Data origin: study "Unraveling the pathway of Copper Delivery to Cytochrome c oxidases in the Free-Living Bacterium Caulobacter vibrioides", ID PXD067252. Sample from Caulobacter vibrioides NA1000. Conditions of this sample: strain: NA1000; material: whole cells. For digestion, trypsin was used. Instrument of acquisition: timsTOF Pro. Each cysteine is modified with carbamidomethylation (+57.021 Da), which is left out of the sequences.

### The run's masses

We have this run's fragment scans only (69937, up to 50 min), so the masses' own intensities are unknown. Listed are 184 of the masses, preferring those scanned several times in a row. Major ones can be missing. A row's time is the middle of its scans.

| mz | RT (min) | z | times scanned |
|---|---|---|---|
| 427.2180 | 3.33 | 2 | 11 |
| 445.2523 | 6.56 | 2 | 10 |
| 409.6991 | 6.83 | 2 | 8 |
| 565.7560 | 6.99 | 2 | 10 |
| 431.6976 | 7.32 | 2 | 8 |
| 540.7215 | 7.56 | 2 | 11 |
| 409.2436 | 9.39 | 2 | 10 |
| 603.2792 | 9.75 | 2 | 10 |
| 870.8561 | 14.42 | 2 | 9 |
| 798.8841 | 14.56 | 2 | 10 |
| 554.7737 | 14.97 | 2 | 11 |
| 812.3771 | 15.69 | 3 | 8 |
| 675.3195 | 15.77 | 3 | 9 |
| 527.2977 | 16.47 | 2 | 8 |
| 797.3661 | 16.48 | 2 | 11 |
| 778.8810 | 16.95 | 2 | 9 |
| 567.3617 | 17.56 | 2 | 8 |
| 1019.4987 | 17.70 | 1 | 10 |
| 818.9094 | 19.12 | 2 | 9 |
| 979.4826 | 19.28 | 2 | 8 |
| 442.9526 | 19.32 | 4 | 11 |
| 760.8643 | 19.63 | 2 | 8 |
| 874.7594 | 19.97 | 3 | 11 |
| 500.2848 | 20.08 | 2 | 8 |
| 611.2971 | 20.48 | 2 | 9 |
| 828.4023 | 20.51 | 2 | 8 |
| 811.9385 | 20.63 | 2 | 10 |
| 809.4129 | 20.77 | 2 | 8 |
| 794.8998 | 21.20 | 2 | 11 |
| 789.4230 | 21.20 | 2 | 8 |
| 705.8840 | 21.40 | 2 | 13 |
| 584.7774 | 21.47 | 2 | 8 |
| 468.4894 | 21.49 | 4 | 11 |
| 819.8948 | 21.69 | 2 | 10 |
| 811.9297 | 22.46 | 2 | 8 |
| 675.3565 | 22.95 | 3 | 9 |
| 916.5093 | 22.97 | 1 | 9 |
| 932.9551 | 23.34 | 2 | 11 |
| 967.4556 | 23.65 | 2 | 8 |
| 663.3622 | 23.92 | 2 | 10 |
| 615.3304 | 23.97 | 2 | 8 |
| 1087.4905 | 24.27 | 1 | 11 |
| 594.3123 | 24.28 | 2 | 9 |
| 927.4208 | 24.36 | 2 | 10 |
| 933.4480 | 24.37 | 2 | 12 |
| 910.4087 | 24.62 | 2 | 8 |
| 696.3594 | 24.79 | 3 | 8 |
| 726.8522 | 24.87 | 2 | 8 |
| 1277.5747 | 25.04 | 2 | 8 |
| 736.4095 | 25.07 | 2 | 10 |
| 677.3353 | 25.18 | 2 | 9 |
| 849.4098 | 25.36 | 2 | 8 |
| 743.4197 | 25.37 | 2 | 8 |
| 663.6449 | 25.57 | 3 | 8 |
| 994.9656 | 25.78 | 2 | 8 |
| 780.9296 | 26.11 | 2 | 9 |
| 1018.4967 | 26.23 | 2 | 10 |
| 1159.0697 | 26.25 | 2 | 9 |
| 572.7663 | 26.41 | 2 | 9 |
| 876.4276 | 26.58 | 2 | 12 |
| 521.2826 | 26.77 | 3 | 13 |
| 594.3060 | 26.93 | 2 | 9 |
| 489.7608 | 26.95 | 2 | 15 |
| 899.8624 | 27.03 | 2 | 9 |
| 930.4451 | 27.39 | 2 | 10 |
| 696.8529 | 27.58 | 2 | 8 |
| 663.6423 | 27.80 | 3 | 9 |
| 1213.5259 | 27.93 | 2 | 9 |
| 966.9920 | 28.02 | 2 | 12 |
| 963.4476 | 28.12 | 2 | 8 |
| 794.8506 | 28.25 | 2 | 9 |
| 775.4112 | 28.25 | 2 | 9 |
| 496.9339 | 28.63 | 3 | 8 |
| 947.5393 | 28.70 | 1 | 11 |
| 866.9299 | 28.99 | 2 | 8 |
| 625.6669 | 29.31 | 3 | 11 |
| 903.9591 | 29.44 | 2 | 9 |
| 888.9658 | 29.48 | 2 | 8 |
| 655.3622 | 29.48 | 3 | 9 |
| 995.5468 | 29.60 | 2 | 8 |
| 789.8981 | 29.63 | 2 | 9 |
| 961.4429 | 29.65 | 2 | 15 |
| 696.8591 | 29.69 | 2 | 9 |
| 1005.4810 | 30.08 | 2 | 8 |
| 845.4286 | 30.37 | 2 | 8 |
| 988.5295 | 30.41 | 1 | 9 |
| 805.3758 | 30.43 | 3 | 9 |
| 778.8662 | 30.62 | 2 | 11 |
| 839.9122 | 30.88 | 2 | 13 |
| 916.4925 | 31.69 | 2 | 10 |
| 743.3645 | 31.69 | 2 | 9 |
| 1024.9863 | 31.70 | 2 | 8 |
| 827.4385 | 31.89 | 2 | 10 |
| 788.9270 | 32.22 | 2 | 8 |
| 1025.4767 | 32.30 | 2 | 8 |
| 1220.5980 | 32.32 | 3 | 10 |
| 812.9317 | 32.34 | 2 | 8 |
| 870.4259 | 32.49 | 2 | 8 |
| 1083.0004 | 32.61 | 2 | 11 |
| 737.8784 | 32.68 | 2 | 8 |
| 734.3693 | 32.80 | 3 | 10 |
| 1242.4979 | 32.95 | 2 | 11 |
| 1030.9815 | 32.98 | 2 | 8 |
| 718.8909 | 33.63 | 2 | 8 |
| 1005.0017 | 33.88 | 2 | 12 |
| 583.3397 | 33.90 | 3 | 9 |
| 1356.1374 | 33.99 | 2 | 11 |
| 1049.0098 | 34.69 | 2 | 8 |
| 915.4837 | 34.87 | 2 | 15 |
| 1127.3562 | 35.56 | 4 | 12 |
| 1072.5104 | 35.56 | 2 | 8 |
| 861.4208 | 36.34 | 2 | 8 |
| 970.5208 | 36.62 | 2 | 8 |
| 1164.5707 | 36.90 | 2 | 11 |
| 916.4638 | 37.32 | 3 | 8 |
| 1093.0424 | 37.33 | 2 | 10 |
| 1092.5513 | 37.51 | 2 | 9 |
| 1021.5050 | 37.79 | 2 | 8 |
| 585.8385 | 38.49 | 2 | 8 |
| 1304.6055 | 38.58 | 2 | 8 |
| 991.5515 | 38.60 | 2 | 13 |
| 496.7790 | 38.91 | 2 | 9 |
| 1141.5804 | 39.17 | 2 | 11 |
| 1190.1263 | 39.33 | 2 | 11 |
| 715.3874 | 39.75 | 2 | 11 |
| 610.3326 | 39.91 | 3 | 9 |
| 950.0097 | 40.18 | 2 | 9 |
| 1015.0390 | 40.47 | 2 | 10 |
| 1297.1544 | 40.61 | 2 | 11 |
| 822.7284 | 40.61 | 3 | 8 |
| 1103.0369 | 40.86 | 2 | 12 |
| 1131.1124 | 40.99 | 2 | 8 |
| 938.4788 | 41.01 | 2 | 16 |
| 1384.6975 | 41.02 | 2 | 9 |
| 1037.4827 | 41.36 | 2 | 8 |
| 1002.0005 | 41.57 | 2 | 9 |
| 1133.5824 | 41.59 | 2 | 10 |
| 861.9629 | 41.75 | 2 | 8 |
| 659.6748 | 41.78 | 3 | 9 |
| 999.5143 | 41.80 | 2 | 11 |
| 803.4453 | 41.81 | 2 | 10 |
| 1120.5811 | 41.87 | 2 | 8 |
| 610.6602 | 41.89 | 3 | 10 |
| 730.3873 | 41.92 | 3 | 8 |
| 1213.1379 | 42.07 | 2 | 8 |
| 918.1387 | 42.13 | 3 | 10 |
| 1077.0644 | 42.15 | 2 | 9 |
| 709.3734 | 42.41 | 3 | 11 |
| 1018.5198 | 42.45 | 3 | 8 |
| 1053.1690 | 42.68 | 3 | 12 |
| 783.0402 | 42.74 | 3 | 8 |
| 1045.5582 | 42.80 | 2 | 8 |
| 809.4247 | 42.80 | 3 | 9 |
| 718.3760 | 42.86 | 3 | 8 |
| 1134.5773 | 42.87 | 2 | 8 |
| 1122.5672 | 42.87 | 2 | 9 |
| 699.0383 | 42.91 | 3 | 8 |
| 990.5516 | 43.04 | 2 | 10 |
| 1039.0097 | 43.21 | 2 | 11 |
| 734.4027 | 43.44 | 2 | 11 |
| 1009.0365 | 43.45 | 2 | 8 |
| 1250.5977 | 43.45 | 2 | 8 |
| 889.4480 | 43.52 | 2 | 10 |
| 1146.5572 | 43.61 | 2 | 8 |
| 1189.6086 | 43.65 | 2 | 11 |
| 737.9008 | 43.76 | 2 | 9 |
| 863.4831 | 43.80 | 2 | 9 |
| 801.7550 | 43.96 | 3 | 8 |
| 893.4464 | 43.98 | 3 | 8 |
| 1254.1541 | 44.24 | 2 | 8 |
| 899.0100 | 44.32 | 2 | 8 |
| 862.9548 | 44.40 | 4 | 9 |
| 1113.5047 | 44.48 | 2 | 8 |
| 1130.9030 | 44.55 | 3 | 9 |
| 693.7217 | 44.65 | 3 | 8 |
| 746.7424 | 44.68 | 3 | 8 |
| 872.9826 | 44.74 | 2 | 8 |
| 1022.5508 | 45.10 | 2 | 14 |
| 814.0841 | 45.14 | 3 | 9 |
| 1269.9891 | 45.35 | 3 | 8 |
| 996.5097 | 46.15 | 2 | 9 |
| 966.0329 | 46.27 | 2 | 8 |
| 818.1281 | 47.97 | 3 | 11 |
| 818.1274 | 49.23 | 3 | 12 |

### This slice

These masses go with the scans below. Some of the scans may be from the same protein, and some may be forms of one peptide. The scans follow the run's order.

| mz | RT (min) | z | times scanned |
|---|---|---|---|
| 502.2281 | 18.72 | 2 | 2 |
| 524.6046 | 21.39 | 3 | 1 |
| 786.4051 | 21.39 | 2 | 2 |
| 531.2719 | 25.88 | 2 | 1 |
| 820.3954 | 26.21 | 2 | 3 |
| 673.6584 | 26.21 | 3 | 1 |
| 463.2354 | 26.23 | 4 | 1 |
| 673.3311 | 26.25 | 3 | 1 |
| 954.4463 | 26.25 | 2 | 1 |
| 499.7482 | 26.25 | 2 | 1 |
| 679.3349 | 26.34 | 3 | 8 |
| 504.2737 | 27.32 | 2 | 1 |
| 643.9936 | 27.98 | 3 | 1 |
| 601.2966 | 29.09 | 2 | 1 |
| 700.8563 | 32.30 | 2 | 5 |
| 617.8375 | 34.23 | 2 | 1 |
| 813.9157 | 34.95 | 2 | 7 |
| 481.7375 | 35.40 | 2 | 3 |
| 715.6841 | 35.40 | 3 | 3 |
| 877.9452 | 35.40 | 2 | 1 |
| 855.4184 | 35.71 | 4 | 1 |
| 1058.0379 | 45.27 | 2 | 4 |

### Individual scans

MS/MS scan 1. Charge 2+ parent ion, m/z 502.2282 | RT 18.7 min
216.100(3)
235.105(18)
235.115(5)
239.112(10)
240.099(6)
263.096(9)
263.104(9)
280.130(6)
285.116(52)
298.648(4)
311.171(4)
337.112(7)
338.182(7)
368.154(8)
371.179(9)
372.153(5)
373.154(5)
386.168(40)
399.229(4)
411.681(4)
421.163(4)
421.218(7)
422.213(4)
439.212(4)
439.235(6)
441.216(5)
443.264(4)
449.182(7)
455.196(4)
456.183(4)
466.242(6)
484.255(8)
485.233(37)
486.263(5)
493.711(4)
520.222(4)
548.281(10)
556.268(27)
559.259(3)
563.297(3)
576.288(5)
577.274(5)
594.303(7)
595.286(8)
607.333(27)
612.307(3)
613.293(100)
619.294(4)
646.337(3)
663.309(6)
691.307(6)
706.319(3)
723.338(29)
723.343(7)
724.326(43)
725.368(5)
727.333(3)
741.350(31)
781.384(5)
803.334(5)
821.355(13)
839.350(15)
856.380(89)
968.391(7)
Proposed peptides: {"FDQGAVTHE": "high, 99%"}
Protein: TonB-dependent outer membrane channel HutA (hutA, A0A0H3CA06)
Fragment ions:
ion	m/z
y6	613.293
b8	856.380
y2	285.116
y7-NH3	724.326
y3	386.168
y4	485.233
y7	741.350
y5	556.268
a2	235.105
y8-NH3	839.350
internal TH	239.112
b2	263.104
y7^2+	371.179
y6-H2O	595.286
y3-H2O	368.154
y7-H2O	723.343
internal VTH	338.182
b3-H2O	373.154
internal DQGA	372.153
p-NH3^2+	493.711

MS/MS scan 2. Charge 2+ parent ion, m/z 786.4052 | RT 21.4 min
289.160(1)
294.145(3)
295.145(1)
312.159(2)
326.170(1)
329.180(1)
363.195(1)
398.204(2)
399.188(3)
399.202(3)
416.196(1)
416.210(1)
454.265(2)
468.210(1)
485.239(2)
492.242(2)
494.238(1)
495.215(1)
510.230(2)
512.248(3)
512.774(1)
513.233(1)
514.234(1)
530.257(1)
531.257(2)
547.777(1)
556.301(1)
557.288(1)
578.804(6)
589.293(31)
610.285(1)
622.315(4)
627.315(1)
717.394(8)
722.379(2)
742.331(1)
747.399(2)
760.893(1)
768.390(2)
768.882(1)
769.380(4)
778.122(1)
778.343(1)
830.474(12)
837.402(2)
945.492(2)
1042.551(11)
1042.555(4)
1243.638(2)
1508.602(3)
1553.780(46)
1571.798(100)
Proposed peptides: {"QSISNPDLKPETSR": "high, 99%"}
Protein: TonB-dependent outer membrane channel HutA (hutA, A0A0H3CA06)
Fragment ions:
ion	m/z
p	1571.798
y5	589.293
y7	830.474
y9	1042.551
y6	717.394
y10^2+	578.804
y11^2+	622.315
b5-H2O	512.248
b4-NH3	399.188
internal PDLK	454.265
b4-H2O	398.204
y11	1243.638
y8	945.492
y13^2+	722.379
b8-H2O	837.402
y4	492.242
b3-NH3	312.159
b6-NH3	610.285
b3	329.180
y3	363.195
b5	530.257
y9-H2O^2+	512.774
internal PDL	326.170
b7	742.331
b6	627.315
b4	416.210
b5-NH3	513.233

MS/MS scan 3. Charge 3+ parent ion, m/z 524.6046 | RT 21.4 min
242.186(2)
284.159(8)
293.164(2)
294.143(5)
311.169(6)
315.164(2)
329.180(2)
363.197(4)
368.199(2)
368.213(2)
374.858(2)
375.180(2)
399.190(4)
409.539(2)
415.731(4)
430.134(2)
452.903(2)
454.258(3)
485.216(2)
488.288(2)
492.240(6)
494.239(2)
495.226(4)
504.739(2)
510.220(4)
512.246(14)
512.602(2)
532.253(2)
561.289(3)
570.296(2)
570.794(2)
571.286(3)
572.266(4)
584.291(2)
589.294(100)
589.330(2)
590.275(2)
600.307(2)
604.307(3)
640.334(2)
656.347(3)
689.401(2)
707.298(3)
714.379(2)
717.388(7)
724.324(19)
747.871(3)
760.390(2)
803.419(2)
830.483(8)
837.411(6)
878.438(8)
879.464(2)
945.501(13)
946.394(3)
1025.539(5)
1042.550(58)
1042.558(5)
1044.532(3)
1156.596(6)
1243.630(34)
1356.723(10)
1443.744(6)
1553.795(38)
Same neutral mass as scan 2, at another charge and at about the same time. The peaks in common include that scan's y3, y4, y5, y6, y7, y8, y9 and y11.
Proposed peptides: {"QSISNPDLKPETSR": "high, 99%"}
Protein: TonB-dependent outer membrane channel HutA (hutA, A0A0H3CA06)
Fragment ions:
ion	m/z
y5	589.294
y9	1042.550
y11	1243.630
b7-H2O	724.324
b5-H2O	512.246
y8	945.501
y12	1356.723
y7	830.483
y6	717.388
y4	492.240
y10	1156.596
y13	1443.744
b3-H2O	311.169
b8-H2O	837.411
b4-NH3	399.190
y3	363.197
y5-NH3	572.266
y5-H2O	571.286
internal ISN	315.164
b3	329.180
internal LK	242.186

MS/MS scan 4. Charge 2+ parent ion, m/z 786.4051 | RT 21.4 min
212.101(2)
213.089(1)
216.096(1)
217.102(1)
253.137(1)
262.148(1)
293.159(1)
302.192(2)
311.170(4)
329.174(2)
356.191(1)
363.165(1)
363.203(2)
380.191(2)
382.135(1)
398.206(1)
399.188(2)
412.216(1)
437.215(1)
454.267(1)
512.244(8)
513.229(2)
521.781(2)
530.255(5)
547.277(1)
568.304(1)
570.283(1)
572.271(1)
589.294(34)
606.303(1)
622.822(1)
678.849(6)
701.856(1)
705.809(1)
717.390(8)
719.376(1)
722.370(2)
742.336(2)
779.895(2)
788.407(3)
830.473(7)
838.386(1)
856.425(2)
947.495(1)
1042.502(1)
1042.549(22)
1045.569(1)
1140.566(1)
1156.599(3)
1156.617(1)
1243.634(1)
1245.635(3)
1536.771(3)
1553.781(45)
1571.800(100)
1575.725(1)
Same precursor as scan 2 and at about the same time. Shared peaks include that scan's b7, y3, y5, y6, y7, y9, y11 and y13^2+.
Proposed peptides: {"QSISNPDLKPETSR": "high, 99%"}
Protein: TonB-dependent outer membrane channel HutA (hutA, A0A0H3CA06)
Fragment ions:
ion	m/z
p	1571.800
y5	589.294
y9	1042.549
b5-H2O	512.244
y6	717.390
y7	830.473
y12^2+	678.849
b5	530.255
b3-H2O	311.170
y10	1156.599
b7	742.336
b5-NH3	513.229
y3	363.203
y9^2+	521.781
y13^2+	722.370
b4-NH3	399.188
y2	262.148
b8-NH3	838.386
y11	1243.634
internal PDLK	454.267
b2	216.096
y5-NH3	572.271
y10-NH3^2+	570.283
internal ISNP	412.216
b4-H2O	398.206

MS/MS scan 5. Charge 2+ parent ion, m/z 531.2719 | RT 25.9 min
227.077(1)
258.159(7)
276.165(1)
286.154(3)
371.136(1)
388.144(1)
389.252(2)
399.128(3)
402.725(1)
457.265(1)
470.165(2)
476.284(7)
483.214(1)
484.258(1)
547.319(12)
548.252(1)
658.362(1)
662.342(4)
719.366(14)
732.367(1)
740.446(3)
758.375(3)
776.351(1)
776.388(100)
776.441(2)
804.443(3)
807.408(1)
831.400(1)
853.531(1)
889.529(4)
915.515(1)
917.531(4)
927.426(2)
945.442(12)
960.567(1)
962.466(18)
Proposed peptides: {"VWGGDASITR": "high, 99%"}
Protein: TonB-dependent outer membrane channel HutA (hutA, A0A0H3CA06)
Fragment ions:
ion	m/z
y8	776.388
y9	962.466
y7	719.366
y9-NH3	945.442
y5	547.319
y4	476.284
a2	258.159
y6	662.342
b2	286.154
y8-H2O	758.375
y3	389.252
y2	276.165

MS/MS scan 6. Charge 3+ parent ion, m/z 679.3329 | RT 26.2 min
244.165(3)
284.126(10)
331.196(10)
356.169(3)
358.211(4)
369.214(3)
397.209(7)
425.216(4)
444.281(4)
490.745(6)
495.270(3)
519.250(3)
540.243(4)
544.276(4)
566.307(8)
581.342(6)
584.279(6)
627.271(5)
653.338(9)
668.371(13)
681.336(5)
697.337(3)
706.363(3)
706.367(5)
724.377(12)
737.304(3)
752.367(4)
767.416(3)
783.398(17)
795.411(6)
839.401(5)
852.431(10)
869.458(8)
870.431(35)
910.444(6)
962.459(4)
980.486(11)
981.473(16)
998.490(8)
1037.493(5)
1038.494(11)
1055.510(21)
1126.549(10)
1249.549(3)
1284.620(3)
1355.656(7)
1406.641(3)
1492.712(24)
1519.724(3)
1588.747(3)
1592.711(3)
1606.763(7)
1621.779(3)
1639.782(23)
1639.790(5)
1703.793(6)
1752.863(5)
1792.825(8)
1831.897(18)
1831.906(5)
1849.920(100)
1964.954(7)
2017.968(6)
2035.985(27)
Proposed peptides: {"ADPLFHASAAGQSDSHLSPK": "high, 99%"}
Protein: TonB-dependent outer membrane channel HutA (hutA, A0A0H3CA06)
Fragment ions:
ion	m/z
y18	1849.920
y8	870.431
p	2035.985
y15	1492.712
y16	1639.782
y10	1055.510
y7	783.398
b10	981.473
y6	668.371
a7	724.377
b11	1038.494
y9-H2O	980.486
y3	331.196
y11	1126.549
b3	284.126
a6	653.338
internal PLFHA	566.307
b18	1792.825
y9	998.490
y19	1964.954
b4	397.209
y14	1355.656
y9-H2O^2+	490.745
b9	910.444
y5	581.342
y18-H2O	1831.906
b6	681.336
y17	1752.863
b8	839.401
y10-H2O	1037.493
internal SHLS	425.216
b7	752.367
y4	444.281
internal PLF	358.211
b5	544.276
a4	369.214
y13	1284.620
y2	244.165
b16	1592.711
y16-H2O	1621.779
internal PLFH	495.270
y10-H2O^2+	519.250
internal FHA	356.169

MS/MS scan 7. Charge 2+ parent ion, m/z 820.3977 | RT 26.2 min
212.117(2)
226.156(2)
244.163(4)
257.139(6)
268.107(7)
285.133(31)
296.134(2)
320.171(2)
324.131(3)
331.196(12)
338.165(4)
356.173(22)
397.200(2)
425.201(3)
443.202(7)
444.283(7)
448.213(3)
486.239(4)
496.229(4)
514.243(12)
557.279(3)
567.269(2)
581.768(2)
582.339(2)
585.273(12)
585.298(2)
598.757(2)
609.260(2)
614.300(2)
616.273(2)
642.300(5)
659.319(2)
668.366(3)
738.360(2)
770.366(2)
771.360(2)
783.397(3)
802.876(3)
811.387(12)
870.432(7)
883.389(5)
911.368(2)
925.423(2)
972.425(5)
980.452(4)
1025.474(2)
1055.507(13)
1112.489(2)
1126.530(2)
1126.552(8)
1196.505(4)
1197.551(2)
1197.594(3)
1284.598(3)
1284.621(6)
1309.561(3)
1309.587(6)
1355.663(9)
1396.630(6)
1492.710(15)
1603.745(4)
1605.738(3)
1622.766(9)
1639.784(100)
Relative to scan 6, this peptide measures about 396.20 Da lighter. Shared peaks include scan 6's y6, y7, y8, y10, y11, y13, y14 and y15. Moved by the same mass: scan 6's b6 to 285.133 (b2 here), b7 to 356.173 (b3 here), b8 to 443.202 (b4 here), b9 to 514.243 (b5 here), b10 to 585.273 (b6 here).
Proposed peptides: {"FHASAAGQSDSHLSPK": "high, 99%"}
Protein: TonB-dependent outer membrane channel HutA (hutA, A0A0H3CA06)
Fragment ions:
ion	m/z
p	1639.784
b2	285.133
b3	356.173
y15	1492.710
y10	1055.507
b6	585.273
b5	514.243
p-H2O^2+	811.387
y3	331.196
y14	1355.663
y11	1126.552
y8	870.432
b4	443.202
y4	444.283
y13	1284.621
a2	257.139
b13	1309.587
b14	1396.630
b7	642.300
b10	972.425
b5-H2O	496.229
b3-H2O	338.165
b12	1196.505
y2	244.163
y6	668.366
y7	783.397
y12	1197.594
b4-H2O	425.201
a6	557.279
b12^2+	598.757
b6-H2O	567.269
internal HAS	296.134
a7	614.300
y2-H2O	226.156
b8	770.366
y15-NH3^2+	738.360

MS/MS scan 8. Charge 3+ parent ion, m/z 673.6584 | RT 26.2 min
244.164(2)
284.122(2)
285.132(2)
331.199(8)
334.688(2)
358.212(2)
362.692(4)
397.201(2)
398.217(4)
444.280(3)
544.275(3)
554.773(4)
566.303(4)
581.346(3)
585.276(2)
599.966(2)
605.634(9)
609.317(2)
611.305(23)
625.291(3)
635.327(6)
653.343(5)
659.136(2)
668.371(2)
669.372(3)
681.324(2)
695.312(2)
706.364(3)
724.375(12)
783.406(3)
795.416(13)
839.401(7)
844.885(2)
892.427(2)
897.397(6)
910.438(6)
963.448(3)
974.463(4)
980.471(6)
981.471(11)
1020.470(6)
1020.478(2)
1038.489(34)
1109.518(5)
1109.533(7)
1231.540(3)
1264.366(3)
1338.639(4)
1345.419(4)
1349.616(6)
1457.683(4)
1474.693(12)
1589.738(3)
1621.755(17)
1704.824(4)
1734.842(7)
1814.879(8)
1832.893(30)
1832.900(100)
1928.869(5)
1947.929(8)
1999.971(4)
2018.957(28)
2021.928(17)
Compared with scan 6, this peptide measures about 17.02 Da lighter. The peaks in common include that scan's b10, b11, y2, y3, y4, y5, y6 and y7. Moved by the same mass: that scan's y11 to 1109.518, y14 to 1338.639, y18 to 1832.893, y19 to 1947.929.
Proposed peptides: {"ADPLFHASAAGQ[-17.0265]SDSHLSPK": "medium, 70%"}
Protein: TonB-dependent outer membrane channel HutA (hutA, A0A0H3CA06), if the peptide is right
Fragment ions:
ion	m/z
b11	1038.489
y18	1832.893
p	2018.957
b10	981.471
y19	1947.929
y3	331.199
y18-H2O	1814.879
b8	839.401
b9	910.438
y11	1109.518
a6	653.343
internal PLFHA	566.303
y19^2+	974.463
y15-H2O	1457.683
internal LFH	398.217
y14	1338.639
y4	444.280
y13-H2O^2+	625.291
y7	783.406
y5	581.346
y9-H2O	963.448
b5	544.275
y6	668.371
y2	244.164
b11-H2O	1020.478
b6	681.324
y6^2+	334.688
b9-H2O	892.427
b3	284.122
b4	397.201
b17^2+	844.885
internal PLF	358.212

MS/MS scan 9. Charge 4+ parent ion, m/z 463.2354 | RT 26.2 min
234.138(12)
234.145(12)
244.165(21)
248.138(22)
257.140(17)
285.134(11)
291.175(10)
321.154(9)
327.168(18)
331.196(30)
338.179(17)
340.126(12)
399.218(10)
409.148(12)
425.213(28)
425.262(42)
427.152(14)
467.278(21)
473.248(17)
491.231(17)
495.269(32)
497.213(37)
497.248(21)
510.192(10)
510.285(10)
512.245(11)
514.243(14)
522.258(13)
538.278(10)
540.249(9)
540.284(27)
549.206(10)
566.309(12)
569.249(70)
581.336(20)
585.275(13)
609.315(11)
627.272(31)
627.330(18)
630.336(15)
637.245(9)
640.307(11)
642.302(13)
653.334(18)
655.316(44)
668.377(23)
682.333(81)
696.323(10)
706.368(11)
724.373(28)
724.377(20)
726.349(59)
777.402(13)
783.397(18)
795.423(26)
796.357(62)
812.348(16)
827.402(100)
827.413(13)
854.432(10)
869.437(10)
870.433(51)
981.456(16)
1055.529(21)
Against scan 6, the neutral mass is about 186.06 Da lighter. Shared peaks include scan 6's y2, y3, y5, y6, y7, y8 and y10. Shifted by that mass: scan 6's b6 to 495.269 (b4 here), b7 to 566.309 (b5 here), b8 to 653.334 (b6 here), b9 to 724.377 (b7 here), b10 to 795.423 (b8 here).
Proposed peptides: {"PLFHASAAGQSDSHLSPK": "high, 99%"}
Protein: TonB-dependent outer membrane channel HutA (hutA, A0A0H3CA06)
Fragment ions:
ion	m/z
y8	870.433
b4	495.269
y3	331.196
internal SHLS	425.213
b8	795.423
y6	668.377
b4^2+	248.138
y2	244.165
a4	467.278
y10	1055.529
b7	724.377
y5	581.336
y7	783.397
b6^2+	327.168
b6	653.334
y9-NH3^2+	491.231
internal SHL	338.179
y9-NH3	981.456
b8-H2O	777.402
b5	566.309
internal DSH	340.126
b7-H2O	706.368
y5^2+	291.175

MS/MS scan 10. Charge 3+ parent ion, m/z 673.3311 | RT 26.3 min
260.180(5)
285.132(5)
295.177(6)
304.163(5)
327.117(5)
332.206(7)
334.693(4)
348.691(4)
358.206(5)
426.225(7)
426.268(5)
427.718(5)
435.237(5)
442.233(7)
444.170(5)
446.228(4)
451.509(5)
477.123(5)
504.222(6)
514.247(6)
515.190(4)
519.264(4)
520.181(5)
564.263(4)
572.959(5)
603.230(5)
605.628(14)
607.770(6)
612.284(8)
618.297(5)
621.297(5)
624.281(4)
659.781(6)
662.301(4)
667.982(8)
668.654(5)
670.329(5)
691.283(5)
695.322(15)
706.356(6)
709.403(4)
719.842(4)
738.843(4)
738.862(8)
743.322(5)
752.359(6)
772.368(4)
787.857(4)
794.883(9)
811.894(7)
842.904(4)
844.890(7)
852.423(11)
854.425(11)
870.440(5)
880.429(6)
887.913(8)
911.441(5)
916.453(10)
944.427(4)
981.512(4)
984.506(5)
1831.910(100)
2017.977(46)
Proposed peptides: unknown

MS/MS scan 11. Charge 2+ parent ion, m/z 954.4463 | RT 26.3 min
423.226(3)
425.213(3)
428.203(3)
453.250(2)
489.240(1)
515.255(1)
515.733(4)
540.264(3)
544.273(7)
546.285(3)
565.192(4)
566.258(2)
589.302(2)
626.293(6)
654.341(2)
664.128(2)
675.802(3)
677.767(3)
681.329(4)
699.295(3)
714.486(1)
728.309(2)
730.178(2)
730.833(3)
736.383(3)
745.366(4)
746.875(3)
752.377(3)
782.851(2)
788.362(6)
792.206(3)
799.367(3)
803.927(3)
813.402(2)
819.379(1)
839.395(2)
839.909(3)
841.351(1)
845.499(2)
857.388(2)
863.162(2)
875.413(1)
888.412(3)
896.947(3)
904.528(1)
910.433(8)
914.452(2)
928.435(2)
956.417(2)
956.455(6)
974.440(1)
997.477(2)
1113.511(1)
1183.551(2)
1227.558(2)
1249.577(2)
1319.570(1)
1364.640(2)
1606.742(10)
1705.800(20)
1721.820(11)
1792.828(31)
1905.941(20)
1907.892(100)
Compared with scan 6, this peptide measures about 128.10 Da lighter. Shared peaks include that scan's b5, b6, b7, b8, b9 and b18. Shifted by that mass: scan 6's y5 to 453.250 (y4 here), y14 to 1227.558 (y13 here), y15 to 1364.640 (y14 here), y18 to 1721.820 (y17 here).
Proposed peptides: {"ADPLFHASAAGQSDSHLSP": "high, 99%"}
Protein: TonB-dependent outer membrane channel HutA (hutA, A0A0H3CA06)
Fragment ions:
ion	m/z
p	1907.892
b18	1792.828
b17	1705.800
y17	1721.820
y16-H2O	1606.742
b9	910.433
b5	544.273
b6	681.329
b7	752.377
internal SHLS	425.213
b14-H2O^2+	675.802
b18-NH3^2+	888.412
y14	1364.640
y4	453.250
y13	1227.558
b8	839.395

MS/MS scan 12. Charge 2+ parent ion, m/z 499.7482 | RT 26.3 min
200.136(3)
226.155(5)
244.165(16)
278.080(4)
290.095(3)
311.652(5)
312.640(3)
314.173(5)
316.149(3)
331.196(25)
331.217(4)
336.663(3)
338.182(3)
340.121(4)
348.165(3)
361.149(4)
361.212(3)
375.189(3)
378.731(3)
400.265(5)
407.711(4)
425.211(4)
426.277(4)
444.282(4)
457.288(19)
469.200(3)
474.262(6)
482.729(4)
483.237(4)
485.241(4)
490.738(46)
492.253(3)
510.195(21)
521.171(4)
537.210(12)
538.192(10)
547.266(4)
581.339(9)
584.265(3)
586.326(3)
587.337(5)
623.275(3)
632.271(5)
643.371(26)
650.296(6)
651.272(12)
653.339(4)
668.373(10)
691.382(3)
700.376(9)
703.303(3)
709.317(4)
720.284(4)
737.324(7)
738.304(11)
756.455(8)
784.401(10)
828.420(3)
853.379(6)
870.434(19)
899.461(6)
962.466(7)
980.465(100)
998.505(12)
Against scan 7, this peptide measures about 641.30 Da lighter. Recurring here: that scan's y2, y3, y4, y6 and y8.
Proposed peptides: {"QSDSHLSPK": "high, 99%"}
Protein: TonB-dependent outer membrane channel HutA (hutA, A0A0H3CA06)
Fragment ions:
ion	m/z
p-H2O^2+	490.738
y3	331.196
y8	870.434
y2	244.165
b6-NH3	651.272
b5-H2O	537.210
b7-NH3	738.304
y6	668.373
b5-NH3	538.192
y5	581.339
b7-H2O	737.324
b6-H2O	650.296
y2-H2O	226.155
y3-NH3	314.173
y4	444.282
internal SHLS	425.211
y4-H2O	426.277
internal SDS	290.095
internal SHL	338.182

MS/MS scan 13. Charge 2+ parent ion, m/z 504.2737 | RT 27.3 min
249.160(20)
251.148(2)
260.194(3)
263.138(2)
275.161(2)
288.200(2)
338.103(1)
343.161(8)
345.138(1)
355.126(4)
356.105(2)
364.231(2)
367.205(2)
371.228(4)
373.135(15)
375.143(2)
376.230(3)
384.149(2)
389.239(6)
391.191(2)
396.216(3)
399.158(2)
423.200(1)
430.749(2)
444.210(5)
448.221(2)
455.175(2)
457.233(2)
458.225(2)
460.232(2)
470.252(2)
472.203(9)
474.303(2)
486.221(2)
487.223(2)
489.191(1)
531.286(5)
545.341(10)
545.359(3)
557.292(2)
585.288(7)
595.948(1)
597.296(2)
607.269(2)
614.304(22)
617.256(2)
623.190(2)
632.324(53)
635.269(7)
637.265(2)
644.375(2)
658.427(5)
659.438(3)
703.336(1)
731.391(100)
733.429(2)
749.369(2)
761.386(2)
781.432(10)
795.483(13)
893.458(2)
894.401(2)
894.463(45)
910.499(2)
Proposed peptides: {"LYVQDEIK": "fairly high, 95%"}
Protein: TonB-dependent outer membrane channel HutA (hutA, A0A0H3CA06)
Fragment ions:
ion	m/z
y6	731.391
y5	632.324
y7	894.463
y5-H2O	614.304
a2	249.160
internal QDE	373.135
internal VQDE	472.203
internal VQD	343.161
y3	389.239
internal QDE-H2O	355.126
y3-H2O	371.228
y2	260.194
b3	376.230
internal YV	263.138
internal QDEI	486.221

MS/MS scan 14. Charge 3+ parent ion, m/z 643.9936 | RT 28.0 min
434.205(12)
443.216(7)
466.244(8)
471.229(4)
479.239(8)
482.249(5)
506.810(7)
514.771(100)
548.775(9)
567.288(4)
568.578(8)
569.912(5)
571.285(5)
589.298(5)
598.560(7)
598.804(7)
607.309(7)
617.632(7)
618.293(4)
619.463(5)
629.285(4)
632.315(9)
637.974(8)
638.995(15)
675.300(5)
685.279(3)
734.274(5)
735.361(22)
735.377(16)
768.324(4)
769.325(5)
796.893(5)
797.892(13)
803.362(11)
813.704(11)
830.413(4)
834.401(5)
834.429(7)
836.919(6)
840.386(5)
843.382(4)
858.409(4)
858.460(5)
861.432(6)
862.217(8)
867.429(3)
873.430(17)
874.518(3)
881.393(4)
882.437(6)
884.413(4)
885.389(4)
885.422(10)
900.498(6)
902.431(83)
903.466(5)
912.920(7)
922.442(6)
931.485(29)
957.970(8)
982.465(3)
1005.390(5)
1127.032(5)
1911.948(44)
Proposed peptides: {"QSGTRDGTVPPVGESFPAK": "fairly high, 90%"}
Protein: TonB-dependent outer membrane channel HutA (hutA, A0A0H3CA06)
Fragment ions:
ion	m/z
y10^2+	514.771
b9	902.431
y9	931.485
y7	735.361
b8	803.362
b11^2+	548.775
y9^2+	466.244
y8	834.429
b12-H2O^2+	589.298
b9-H2O	884.413
b13-NH3^2+	618.293
b10-NH3	982.465
b7-NH3	685.279

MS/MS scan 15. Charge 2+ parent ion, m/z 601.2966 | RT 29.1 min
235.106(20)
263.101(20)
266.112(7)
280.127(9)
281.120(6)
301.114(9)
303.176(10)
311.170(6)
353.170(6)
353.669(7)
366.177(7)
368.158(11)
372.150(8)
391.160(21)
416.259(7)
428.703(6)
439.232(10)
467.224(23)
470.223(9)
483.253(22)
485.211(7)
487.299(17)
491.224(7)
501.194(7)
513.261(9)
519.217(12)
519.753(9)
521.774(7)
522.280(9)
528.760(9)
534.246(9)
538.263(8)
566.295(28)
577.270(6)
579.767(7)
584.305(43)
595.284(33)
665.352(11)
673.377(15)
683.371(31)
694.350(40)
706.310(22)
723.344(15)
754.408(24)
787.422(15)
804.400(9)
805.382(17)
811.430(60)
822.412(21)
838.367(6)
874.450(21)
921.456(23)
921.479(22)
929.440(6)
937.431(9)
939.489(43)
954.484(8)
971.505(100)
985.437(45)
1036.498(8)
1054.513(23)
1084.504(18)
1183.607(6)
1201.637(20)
Relative to scan 1, the neutral mass is about 198.14 Da heavier. The peaks in common include that scan's b2. Moved by the same mass: scan 1's y2 to 483.253 (y4 here), y3 to 584.305 (y5 here), y4 to 683.371 (y6 here), y5 to 754.408 (y7 here), y6 to 811.430 (y8 here).
Proposed peptides: {"FDQGAVTHEVV": "high, 99%"}
Protein: TonB-dependent outer membrane channel HutA (hutA, A0A0H3CA06)
Fragment ions:
ion	m/z
y8	811.430
b9	985.437
y9	939.489
y5	584.305
y6	683.371
y5-H2O	566.295
y7	754.408
y10	1054.513
internal VTHE	467.224
y9-H2O	921.479
y4	483.253
b3	391.160
a2	235.106
b2	263.101
b10	1084.504
b5	519.217
internal THE	368.158
internal DQG	301.114
b10-NH3^2+	534.246
y10-H2O	1036.498
internal DQGA	372.150
internal HEV	366.177
a5	491.224
b8^2+	428.703

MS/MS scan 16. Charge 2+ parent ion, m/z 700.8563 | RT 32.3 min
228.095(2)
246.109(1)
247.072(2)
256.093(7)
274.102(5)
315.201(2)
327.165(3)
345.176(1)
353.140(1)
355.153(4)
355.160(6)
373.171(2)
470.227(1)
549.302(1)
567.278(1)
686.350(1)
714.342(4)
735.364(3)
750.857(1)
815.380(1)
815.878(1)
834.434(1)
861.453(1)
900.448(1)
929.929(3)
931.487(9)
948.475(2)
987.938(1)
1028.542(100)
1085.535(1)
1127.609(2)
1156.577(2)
Relative to scan 14, this peptide measures about 529.26 Da lighter. Recurring here: that scan's y7, y8 and y9. Shifted by that mass: scan 14's b8 to 274.102 (b3 here), b9 to 373.171 (b4 here).
Proposed peptides: {"DGTVPPVGESFPAK": "high, 99%"}
Protein: TonB-dependent outer membrane channel HutA (hutA, A0A0H3CA06)
Fragment ions:
ion	m/z
y10	1028.542
y9	931.487
b3-H2O	256.093
b4-H2O	355.160
b3	274.102
y7	735.364
y3	315.201
y11	1127.609
b4	373.171
y5	549.302
b6	567.278
y8	834.434
b5	470.227
a3	246.109
a4	345.176

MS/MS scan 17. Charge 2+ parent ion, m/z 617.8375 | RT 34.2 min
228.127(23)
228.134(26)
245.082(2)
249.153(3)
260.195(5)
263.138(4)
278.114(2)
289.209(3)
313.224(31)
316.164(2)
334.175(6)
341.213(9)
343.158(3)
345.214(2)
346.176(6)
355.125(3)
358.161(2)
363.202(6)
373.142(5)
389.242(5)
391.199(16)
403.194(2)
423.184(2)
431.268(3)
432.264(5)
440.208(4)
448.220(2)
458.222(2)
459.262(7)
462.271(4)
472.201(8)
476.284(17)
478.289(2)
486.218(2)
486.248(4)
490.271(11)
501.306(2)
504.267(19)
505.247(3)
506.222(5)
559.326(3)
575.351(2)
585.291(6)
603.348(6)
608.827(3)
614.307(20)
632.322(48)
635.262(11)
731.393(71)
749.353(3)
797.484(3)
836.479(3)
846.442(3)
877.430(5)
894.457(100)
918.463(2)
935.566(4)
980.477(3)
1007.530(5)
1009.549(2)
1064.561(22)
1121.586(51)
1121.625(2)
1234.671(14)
Relative to scan 13, the neutral mass is about 227.13 Da heavier. Recurring here: that scan's y2, y3, y5, y6 and y7. Moved by the same mass: scan 13's b3 to 603.348 (b6 here).
Proposed peptides: {"LGGLYVQDEIK": "high, 99%"}
Protein: TonB-dependent outer membrane channel HutA (hutA, A0A0H3CA06)
Fragment ions:
ion	m/z
y7	894.457
y6	731.393
y10	1121.586
y5	632.322
a4	313.224
b3	228.134
y9	1064.561
y5-H2O	614.307
y4	504.267
internal YVQ	391.199
p	1234.671
b4	341.213
internal VQDE	472.201
internal GLY	334.175
b6	603.348
y7-NH3	877.430
internal YVQD	506.222
y3	389.242
y2	260.195
y8	1007.530
y4-H2O	486.248
internal YV	263.138
internal VQD	343.158
p-H2O^2+	608.827
b8	846.442
internal DEI	358.161
a6	575.351
internal QDEI	486.218

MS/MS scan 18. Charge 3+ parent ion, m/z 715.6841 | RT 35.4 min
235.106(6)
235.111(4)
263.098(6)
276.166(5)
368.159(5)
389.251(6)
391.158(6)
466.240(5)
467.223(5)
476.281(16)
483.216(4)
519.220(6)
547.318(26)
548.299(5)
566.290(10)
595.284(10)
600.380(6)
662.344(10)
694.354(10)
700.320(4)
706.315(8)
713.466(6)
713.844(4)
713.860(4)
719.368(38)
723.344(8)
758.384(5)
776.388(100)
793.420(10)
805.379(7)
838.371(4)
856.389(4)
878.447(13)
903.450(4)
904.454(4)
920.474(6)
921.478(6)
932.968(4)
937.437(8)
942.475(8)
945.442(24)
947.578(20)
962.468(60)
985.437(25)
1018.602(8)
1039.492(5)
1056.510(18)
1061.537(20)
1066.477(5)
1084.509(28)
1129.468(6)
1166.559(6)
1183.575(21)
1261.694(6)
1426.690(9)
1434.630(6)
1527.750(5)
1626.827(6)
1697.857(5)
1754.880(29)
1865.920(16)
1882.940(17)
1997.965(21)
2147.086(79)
Relative to scan 15, the neutral mass is about 943.45 Da heavier. The peaks in common include scan 15's b2, b3, b5, b9 and b10. Moved by the same mass: that scan's y5 to 1527.750 (y14 here), y6 to 1626.827 (y15 here), y7 to 1697.857 (y16 here), y8 to 1754.880 (y17 here), y9 to 1882.940 (y18 here).
Proposed peptides: {"FDQGAVTHEVVWGGDASITR": "high, 99%"}
Protein: TonB-dependent outer membrane channel HutA (hutA, A0A0H3CA06)
Fragment ions:
ion	m/z
y8	776.388
y9	962.468
y7	719.368
y17	1754.880
b10	1084.509
y5	547.318
b9	985.437
y9-NH3	945.442
y19	1997.965
b11	1183.575
y10	1061.537
a10	1056.510
y18	1882.940
y4	476.281
y18-NH3	1865.920
y6	662.344
b13	1426.690
a2	235.106
b5	519.220
b2	263.098
y15	1626.827
y3	389.251
b3	391.158
b11-NH3	1166.559
y16	1697.857
y14	1527.750
internal THE	368.159
y8-H2O	758.384
y2	276.166
internal VTHE	467.223
y18-H2O^2+	932.968
b8	856.389
y13^2+	713.860
b13^2+	713.844

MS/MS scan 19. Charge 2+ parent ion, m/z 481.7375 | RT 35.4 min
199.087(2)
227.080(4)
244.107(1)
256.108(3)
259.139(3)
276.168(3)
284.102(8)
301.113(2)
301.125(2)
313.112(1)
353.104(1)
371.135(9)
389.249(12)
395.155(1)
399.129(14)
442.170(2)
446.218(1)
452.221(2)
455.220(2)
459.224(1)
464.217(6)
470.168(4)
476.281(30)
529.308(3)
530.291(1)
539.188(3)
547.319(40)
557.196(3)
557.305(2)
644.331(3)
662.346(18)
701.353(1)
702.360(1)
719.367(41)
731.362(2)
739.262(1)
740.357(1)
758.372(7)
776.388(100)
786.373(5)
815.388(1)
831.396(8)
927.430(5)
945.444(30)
Against scan 5, the neutral mass is about 99.07 Da lighter. Shared peaks include that scan's y2, y3, y4, y5, y6, y7 and y8.
Proposed peptides: {"WGGDASITR": "high, 99%"}
Protein: TonB-dependent outer membrane channel HutA (hutA, A0A0H3CA06)
Fragment ions:
ion	m/z
y8	776.388
y7	719.367
y5	547.319
y4	476.281
y6	662.346
y3	389.249
y8-H2O	758.372
y2	276.168
y6-H2O	644.331
y2-NH3	259.139
y5-H2O	529.308
internal GGDA	301.113
b3	301.125
y5-NH3	530.291
b2	244.107
y7-H2O	701.353

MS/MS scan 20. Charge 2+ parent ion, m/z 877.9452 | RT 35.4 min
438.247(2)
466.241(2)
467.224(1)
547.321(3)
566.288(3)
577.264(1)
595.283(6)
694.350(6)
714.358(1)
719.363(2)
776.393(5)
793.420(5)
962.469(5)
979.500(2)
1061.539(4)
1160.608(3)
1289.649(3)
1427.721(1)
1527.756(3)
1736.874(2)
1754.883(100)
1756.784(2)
Compared with scan 18, this peptide measures about 390.15 Da lighter. The peaks in common include scan 18's y5, y7, y8, y9, y10 and y14. Moved by the same mass: that scan's b8 to 466.241 (b5 here), b9 to 595.283 (b6 here), b10 to 694.350 (b7 here), b11 to 793.420 (b8 here).
Proposed peptides: {"GAVTHEVVWGGDASITR": "high, 99%"}
Protein: TonB-dependent outer membrane channel HutA (hutA, A0A0H3CA06)
Fragment ions:
ion	m/z
p	1754.883
b6	595.283
b7	694.350
b8	793.420
y9	962.469
y8	776.393
y10	1061.539
y5	547.321
y14	1527.756
y12	1289.649
y11	1160.608
y7	719.363
b9	979.500
b5	466.241
a5	438.247
internal VTHE	467.224

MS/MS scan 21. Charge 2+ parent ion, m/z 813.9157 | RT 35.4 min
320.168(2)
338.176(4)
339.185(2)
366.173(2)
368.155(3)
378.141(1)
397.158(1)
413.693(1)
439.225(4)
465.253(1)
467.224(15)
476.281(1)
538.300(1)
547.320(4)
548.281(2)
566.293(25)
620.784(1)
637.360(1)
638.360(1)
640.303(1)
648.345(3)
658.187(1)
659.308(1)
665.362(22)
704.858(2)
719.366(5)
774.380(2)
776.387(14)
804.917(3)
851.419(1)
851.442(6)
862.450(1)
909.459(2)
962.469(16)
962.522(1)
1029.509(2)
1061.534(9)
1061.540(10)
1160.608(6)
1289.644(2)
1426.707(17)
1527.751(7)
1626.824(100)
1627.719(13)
Against scan 20, the neutral mass is about 128.06 Da lighter. The peaks in common include that scan's y5, y7, y8, y9, y10, y11, y12 and y14. Shifted by that mass: scan 20's b6 to 467.224 (b4 here), b7 to 566.293 (b5 here), b8 to 665.362 (b6 here), b9 to 851.442 (b7 here).
Proposed peptides: {"VTHEVVWGGDASITR": "high, 99%"}
Protein: TonB-dependent outer membrane channel HutA (hutA, A0A0H3CA06)
Fragment ions:
ion	m/z
p	1626.824
b5	566.293
b6	665.362
y13	1426.707
y9	962.469
b4	467.224
y8	776.387
y10	1061.540
y14	1527.751
b7	851.442
y11	1160.608
y7	719.366
y5	547.320
p-H2O^2+	804.917
internal THE	368.155
b5-H2O	548.281
y12	1289.644
b3-H2O	320.168
y13-H2O^2+	704.858
a5	538.300
y4	476.281

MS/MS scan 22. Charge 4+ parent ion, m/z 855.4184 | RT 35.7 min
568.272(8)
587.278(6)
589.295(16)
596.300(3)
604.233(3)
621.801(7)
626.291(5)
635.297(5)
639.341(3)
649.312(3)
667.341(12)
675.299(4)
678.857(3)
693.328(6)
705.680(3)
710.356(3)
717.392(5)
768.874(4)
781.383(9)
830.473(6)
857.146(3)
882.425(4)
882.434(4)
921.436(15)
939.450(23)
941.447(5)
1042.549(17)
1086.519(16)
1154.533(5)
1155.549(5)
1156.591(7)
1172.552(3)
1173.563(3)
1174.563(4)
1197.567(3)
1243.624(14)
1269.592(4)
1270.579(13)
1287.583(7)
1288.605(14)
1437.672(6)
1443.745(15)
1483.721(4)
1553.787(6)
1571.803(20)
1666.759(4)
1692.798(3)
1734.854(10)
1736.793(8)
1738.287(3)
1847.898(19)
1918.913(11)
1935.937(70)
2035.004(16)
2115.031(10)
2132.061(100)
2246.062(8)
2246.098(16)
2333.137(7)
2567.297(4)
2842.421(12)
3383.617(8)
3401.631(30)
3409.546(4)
Against scan 2, this peptide measures about 1846.85 Da heavier. Shared peaks include scan 2's y5, y6, y7, y9 and y11.
Proposed peptides: {"APSPSQVNTGFSNPVSNYQSISNPDLKPETSR": "fairly high, 95%", "PASPSQVNTGFSNPVSNYQSISNPDLKPETSR": "very low, 5%"}
The peaks leave doubt about the order of one residue pair.
Protein: TonB-dependent outer membrane channel HutA (hutA, A0A0H3CA06)
Fragment ions (best match):
ion	m/z
y19	2132.061
y17	1935.937
b10	939.450
y14	1571.803
y9	1042.549
y18	2035.004
y5	589.295
b11	1086.519
y20	2246.098
b10-H2O	921.436
y13	1443.745
y11	1243.624
b13-NH3	1270.579
b7	667.341
y17-NH3	1918.913
y19-NH3	2115.031
y15	1734.854
b8	781.383
b6	568.272
y21	2333.137
y10	1156.591
b13	1287.583
y14-H2O	1553.787
y7	830.473
b12-H2O	1155.549
y6	717.392
b12 13C	1174.563
b9	882.434
b15	1483.721
b13-H2O	1269.592
y12^2+	678.857
a7	639.341
b12	1173.563
internal PSPSQV	596.300

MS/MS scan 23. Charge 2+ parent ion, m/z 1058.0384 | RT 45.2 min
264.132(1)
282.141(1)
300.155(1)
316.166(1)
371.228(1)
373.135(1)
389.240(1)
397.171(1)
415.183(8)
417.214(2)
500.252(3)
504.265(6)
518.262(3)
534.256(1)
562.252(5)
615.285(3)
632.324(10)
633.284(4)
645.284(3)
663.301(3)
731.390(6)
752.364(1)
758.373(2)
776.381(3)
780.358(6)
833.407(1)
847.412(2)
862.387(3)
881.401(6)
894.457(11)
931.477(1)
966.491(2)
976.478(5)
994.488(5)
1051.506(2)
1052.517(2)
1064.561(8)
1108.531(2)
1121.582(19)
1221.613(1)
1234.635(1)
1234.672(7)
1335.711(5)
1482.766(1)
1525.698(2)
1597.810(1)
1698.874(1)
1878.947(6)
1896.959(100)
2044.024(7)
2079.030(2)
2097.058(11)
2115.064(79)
Against scan 17, the neutral mass is about 880.40 Da heavier. The peaks in common include scan 17's y3, y4, y5, y6, y7, y9 and y10. Shifted by that mass: that scan's b3 to 1108.531 (b11 here), b4 to 1221.613 (b12 here).
Proposed peptides: {"AFPTTDFTLGGLYVQDEIK": "high, 99%"}
Protein: TonB-dependent outer membrane channel HutA (hutA, A0A0H3CA06)
Fragment ions:
ion	m/z
y17	1896.959
p	2115.064
y10	1121.582
y7	894.457
y5	632.324
internal PTTD	415.183
y9	1064.561
y11	1234.672
y18	2044.024
y17-H2O	1878.947
b7	780.358
y4	504.265
y6	731.390
b8	881.401
internal PTTDF	562.252
y12	1335.711
b9-H2O	976.478
b9	994.488
b6	633.284
b6-H2O	615.285
b5-H2O	500.252
b5	518.262
internal PTTDFT	663.301
b11	1108.531
a9	966.491
b4	417.214
b10 13C	1052.517
b10	1051.506
y13	1482.766
internal QDE	373.135
y15	1698.874
a7	752.364
b12	1221.613
y3	389.240
y3-H2O	371.228
y14	1597.810
b3	316.166
internal PTT	300.155

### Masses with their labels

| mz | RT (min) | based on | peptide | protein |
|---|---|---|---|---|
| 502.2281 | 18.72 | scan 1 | FDQGAVTHE | hutA |
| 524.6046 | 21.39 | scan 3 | QSISNPDLKPETSR | hutA |
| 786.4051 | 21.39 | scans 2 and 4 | QSISNPDLKPETSR | hutA |
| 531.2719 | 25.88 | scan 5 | VWGGDASITR | hutA |
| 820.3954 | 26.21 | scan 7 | FHASAAGQSDSHLSPK | hutA |
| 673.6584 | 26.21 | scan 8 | ADPLFHASAAGQ[-17.0265]SDSHLSPK (uncertain) | hutA, if the peptide is right |
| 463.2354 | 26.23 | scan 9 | PLFHASAAGQSDSHLSPK | hutA |
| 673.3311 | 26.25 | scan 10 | not assigned | - |
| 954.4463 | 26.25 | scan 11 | ADPLFHASAAGQSDSHLSP | hutA |
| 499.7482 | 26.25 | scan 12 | QSDSHLSPK | hutA |
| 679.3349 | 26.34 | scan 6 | ADPLFHASAAGQSDSHLSPK | hutA |
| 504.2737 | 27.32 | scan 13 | LYVQDEIK | hutA |
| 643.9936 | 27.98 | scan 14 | QSGTRDGTVPPVGESFPAK | hutA |
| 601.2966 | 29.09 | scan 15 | FDQGAVTHEVV | hutA |
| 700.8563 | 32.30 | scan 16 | DGTVPPVGESFPAK | hutA |
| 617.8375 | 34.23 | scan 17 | LGGLYVQDEIK | hutA |
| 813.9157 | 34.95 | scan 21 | VTHEVVWGGDASITR | hutA |
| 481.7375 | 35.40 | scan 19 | WGGDASITR | hutA |
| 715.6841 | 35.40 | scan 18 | FDQGAVTHEVVWGGDASITR | hutA |
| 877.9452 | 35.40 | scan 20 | GAVTHEVVWGGDASITR | hutA |
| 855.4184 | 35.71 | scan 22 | APSPSQVNTGFSNPVSNYQSISNPDLKPETSR | hutA |
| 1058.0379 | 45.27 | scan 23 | AFPTTDFTLGGLYVQDEIK | hutA |

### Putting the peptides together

- Scans 1, 2, 3, 4, 5, 6, 7, 9, 11, 12, 13, 14, 15, 16, 17, 18, 19, 20, 21, 22 and 23: 19 peptides of TonB-dependent outer membrane channel HutA (hutA, A0A0H3CA06). These scans cover residues 375-432, 453-472 and 495-526 of its 733 residues. Scan 8 may belong here too.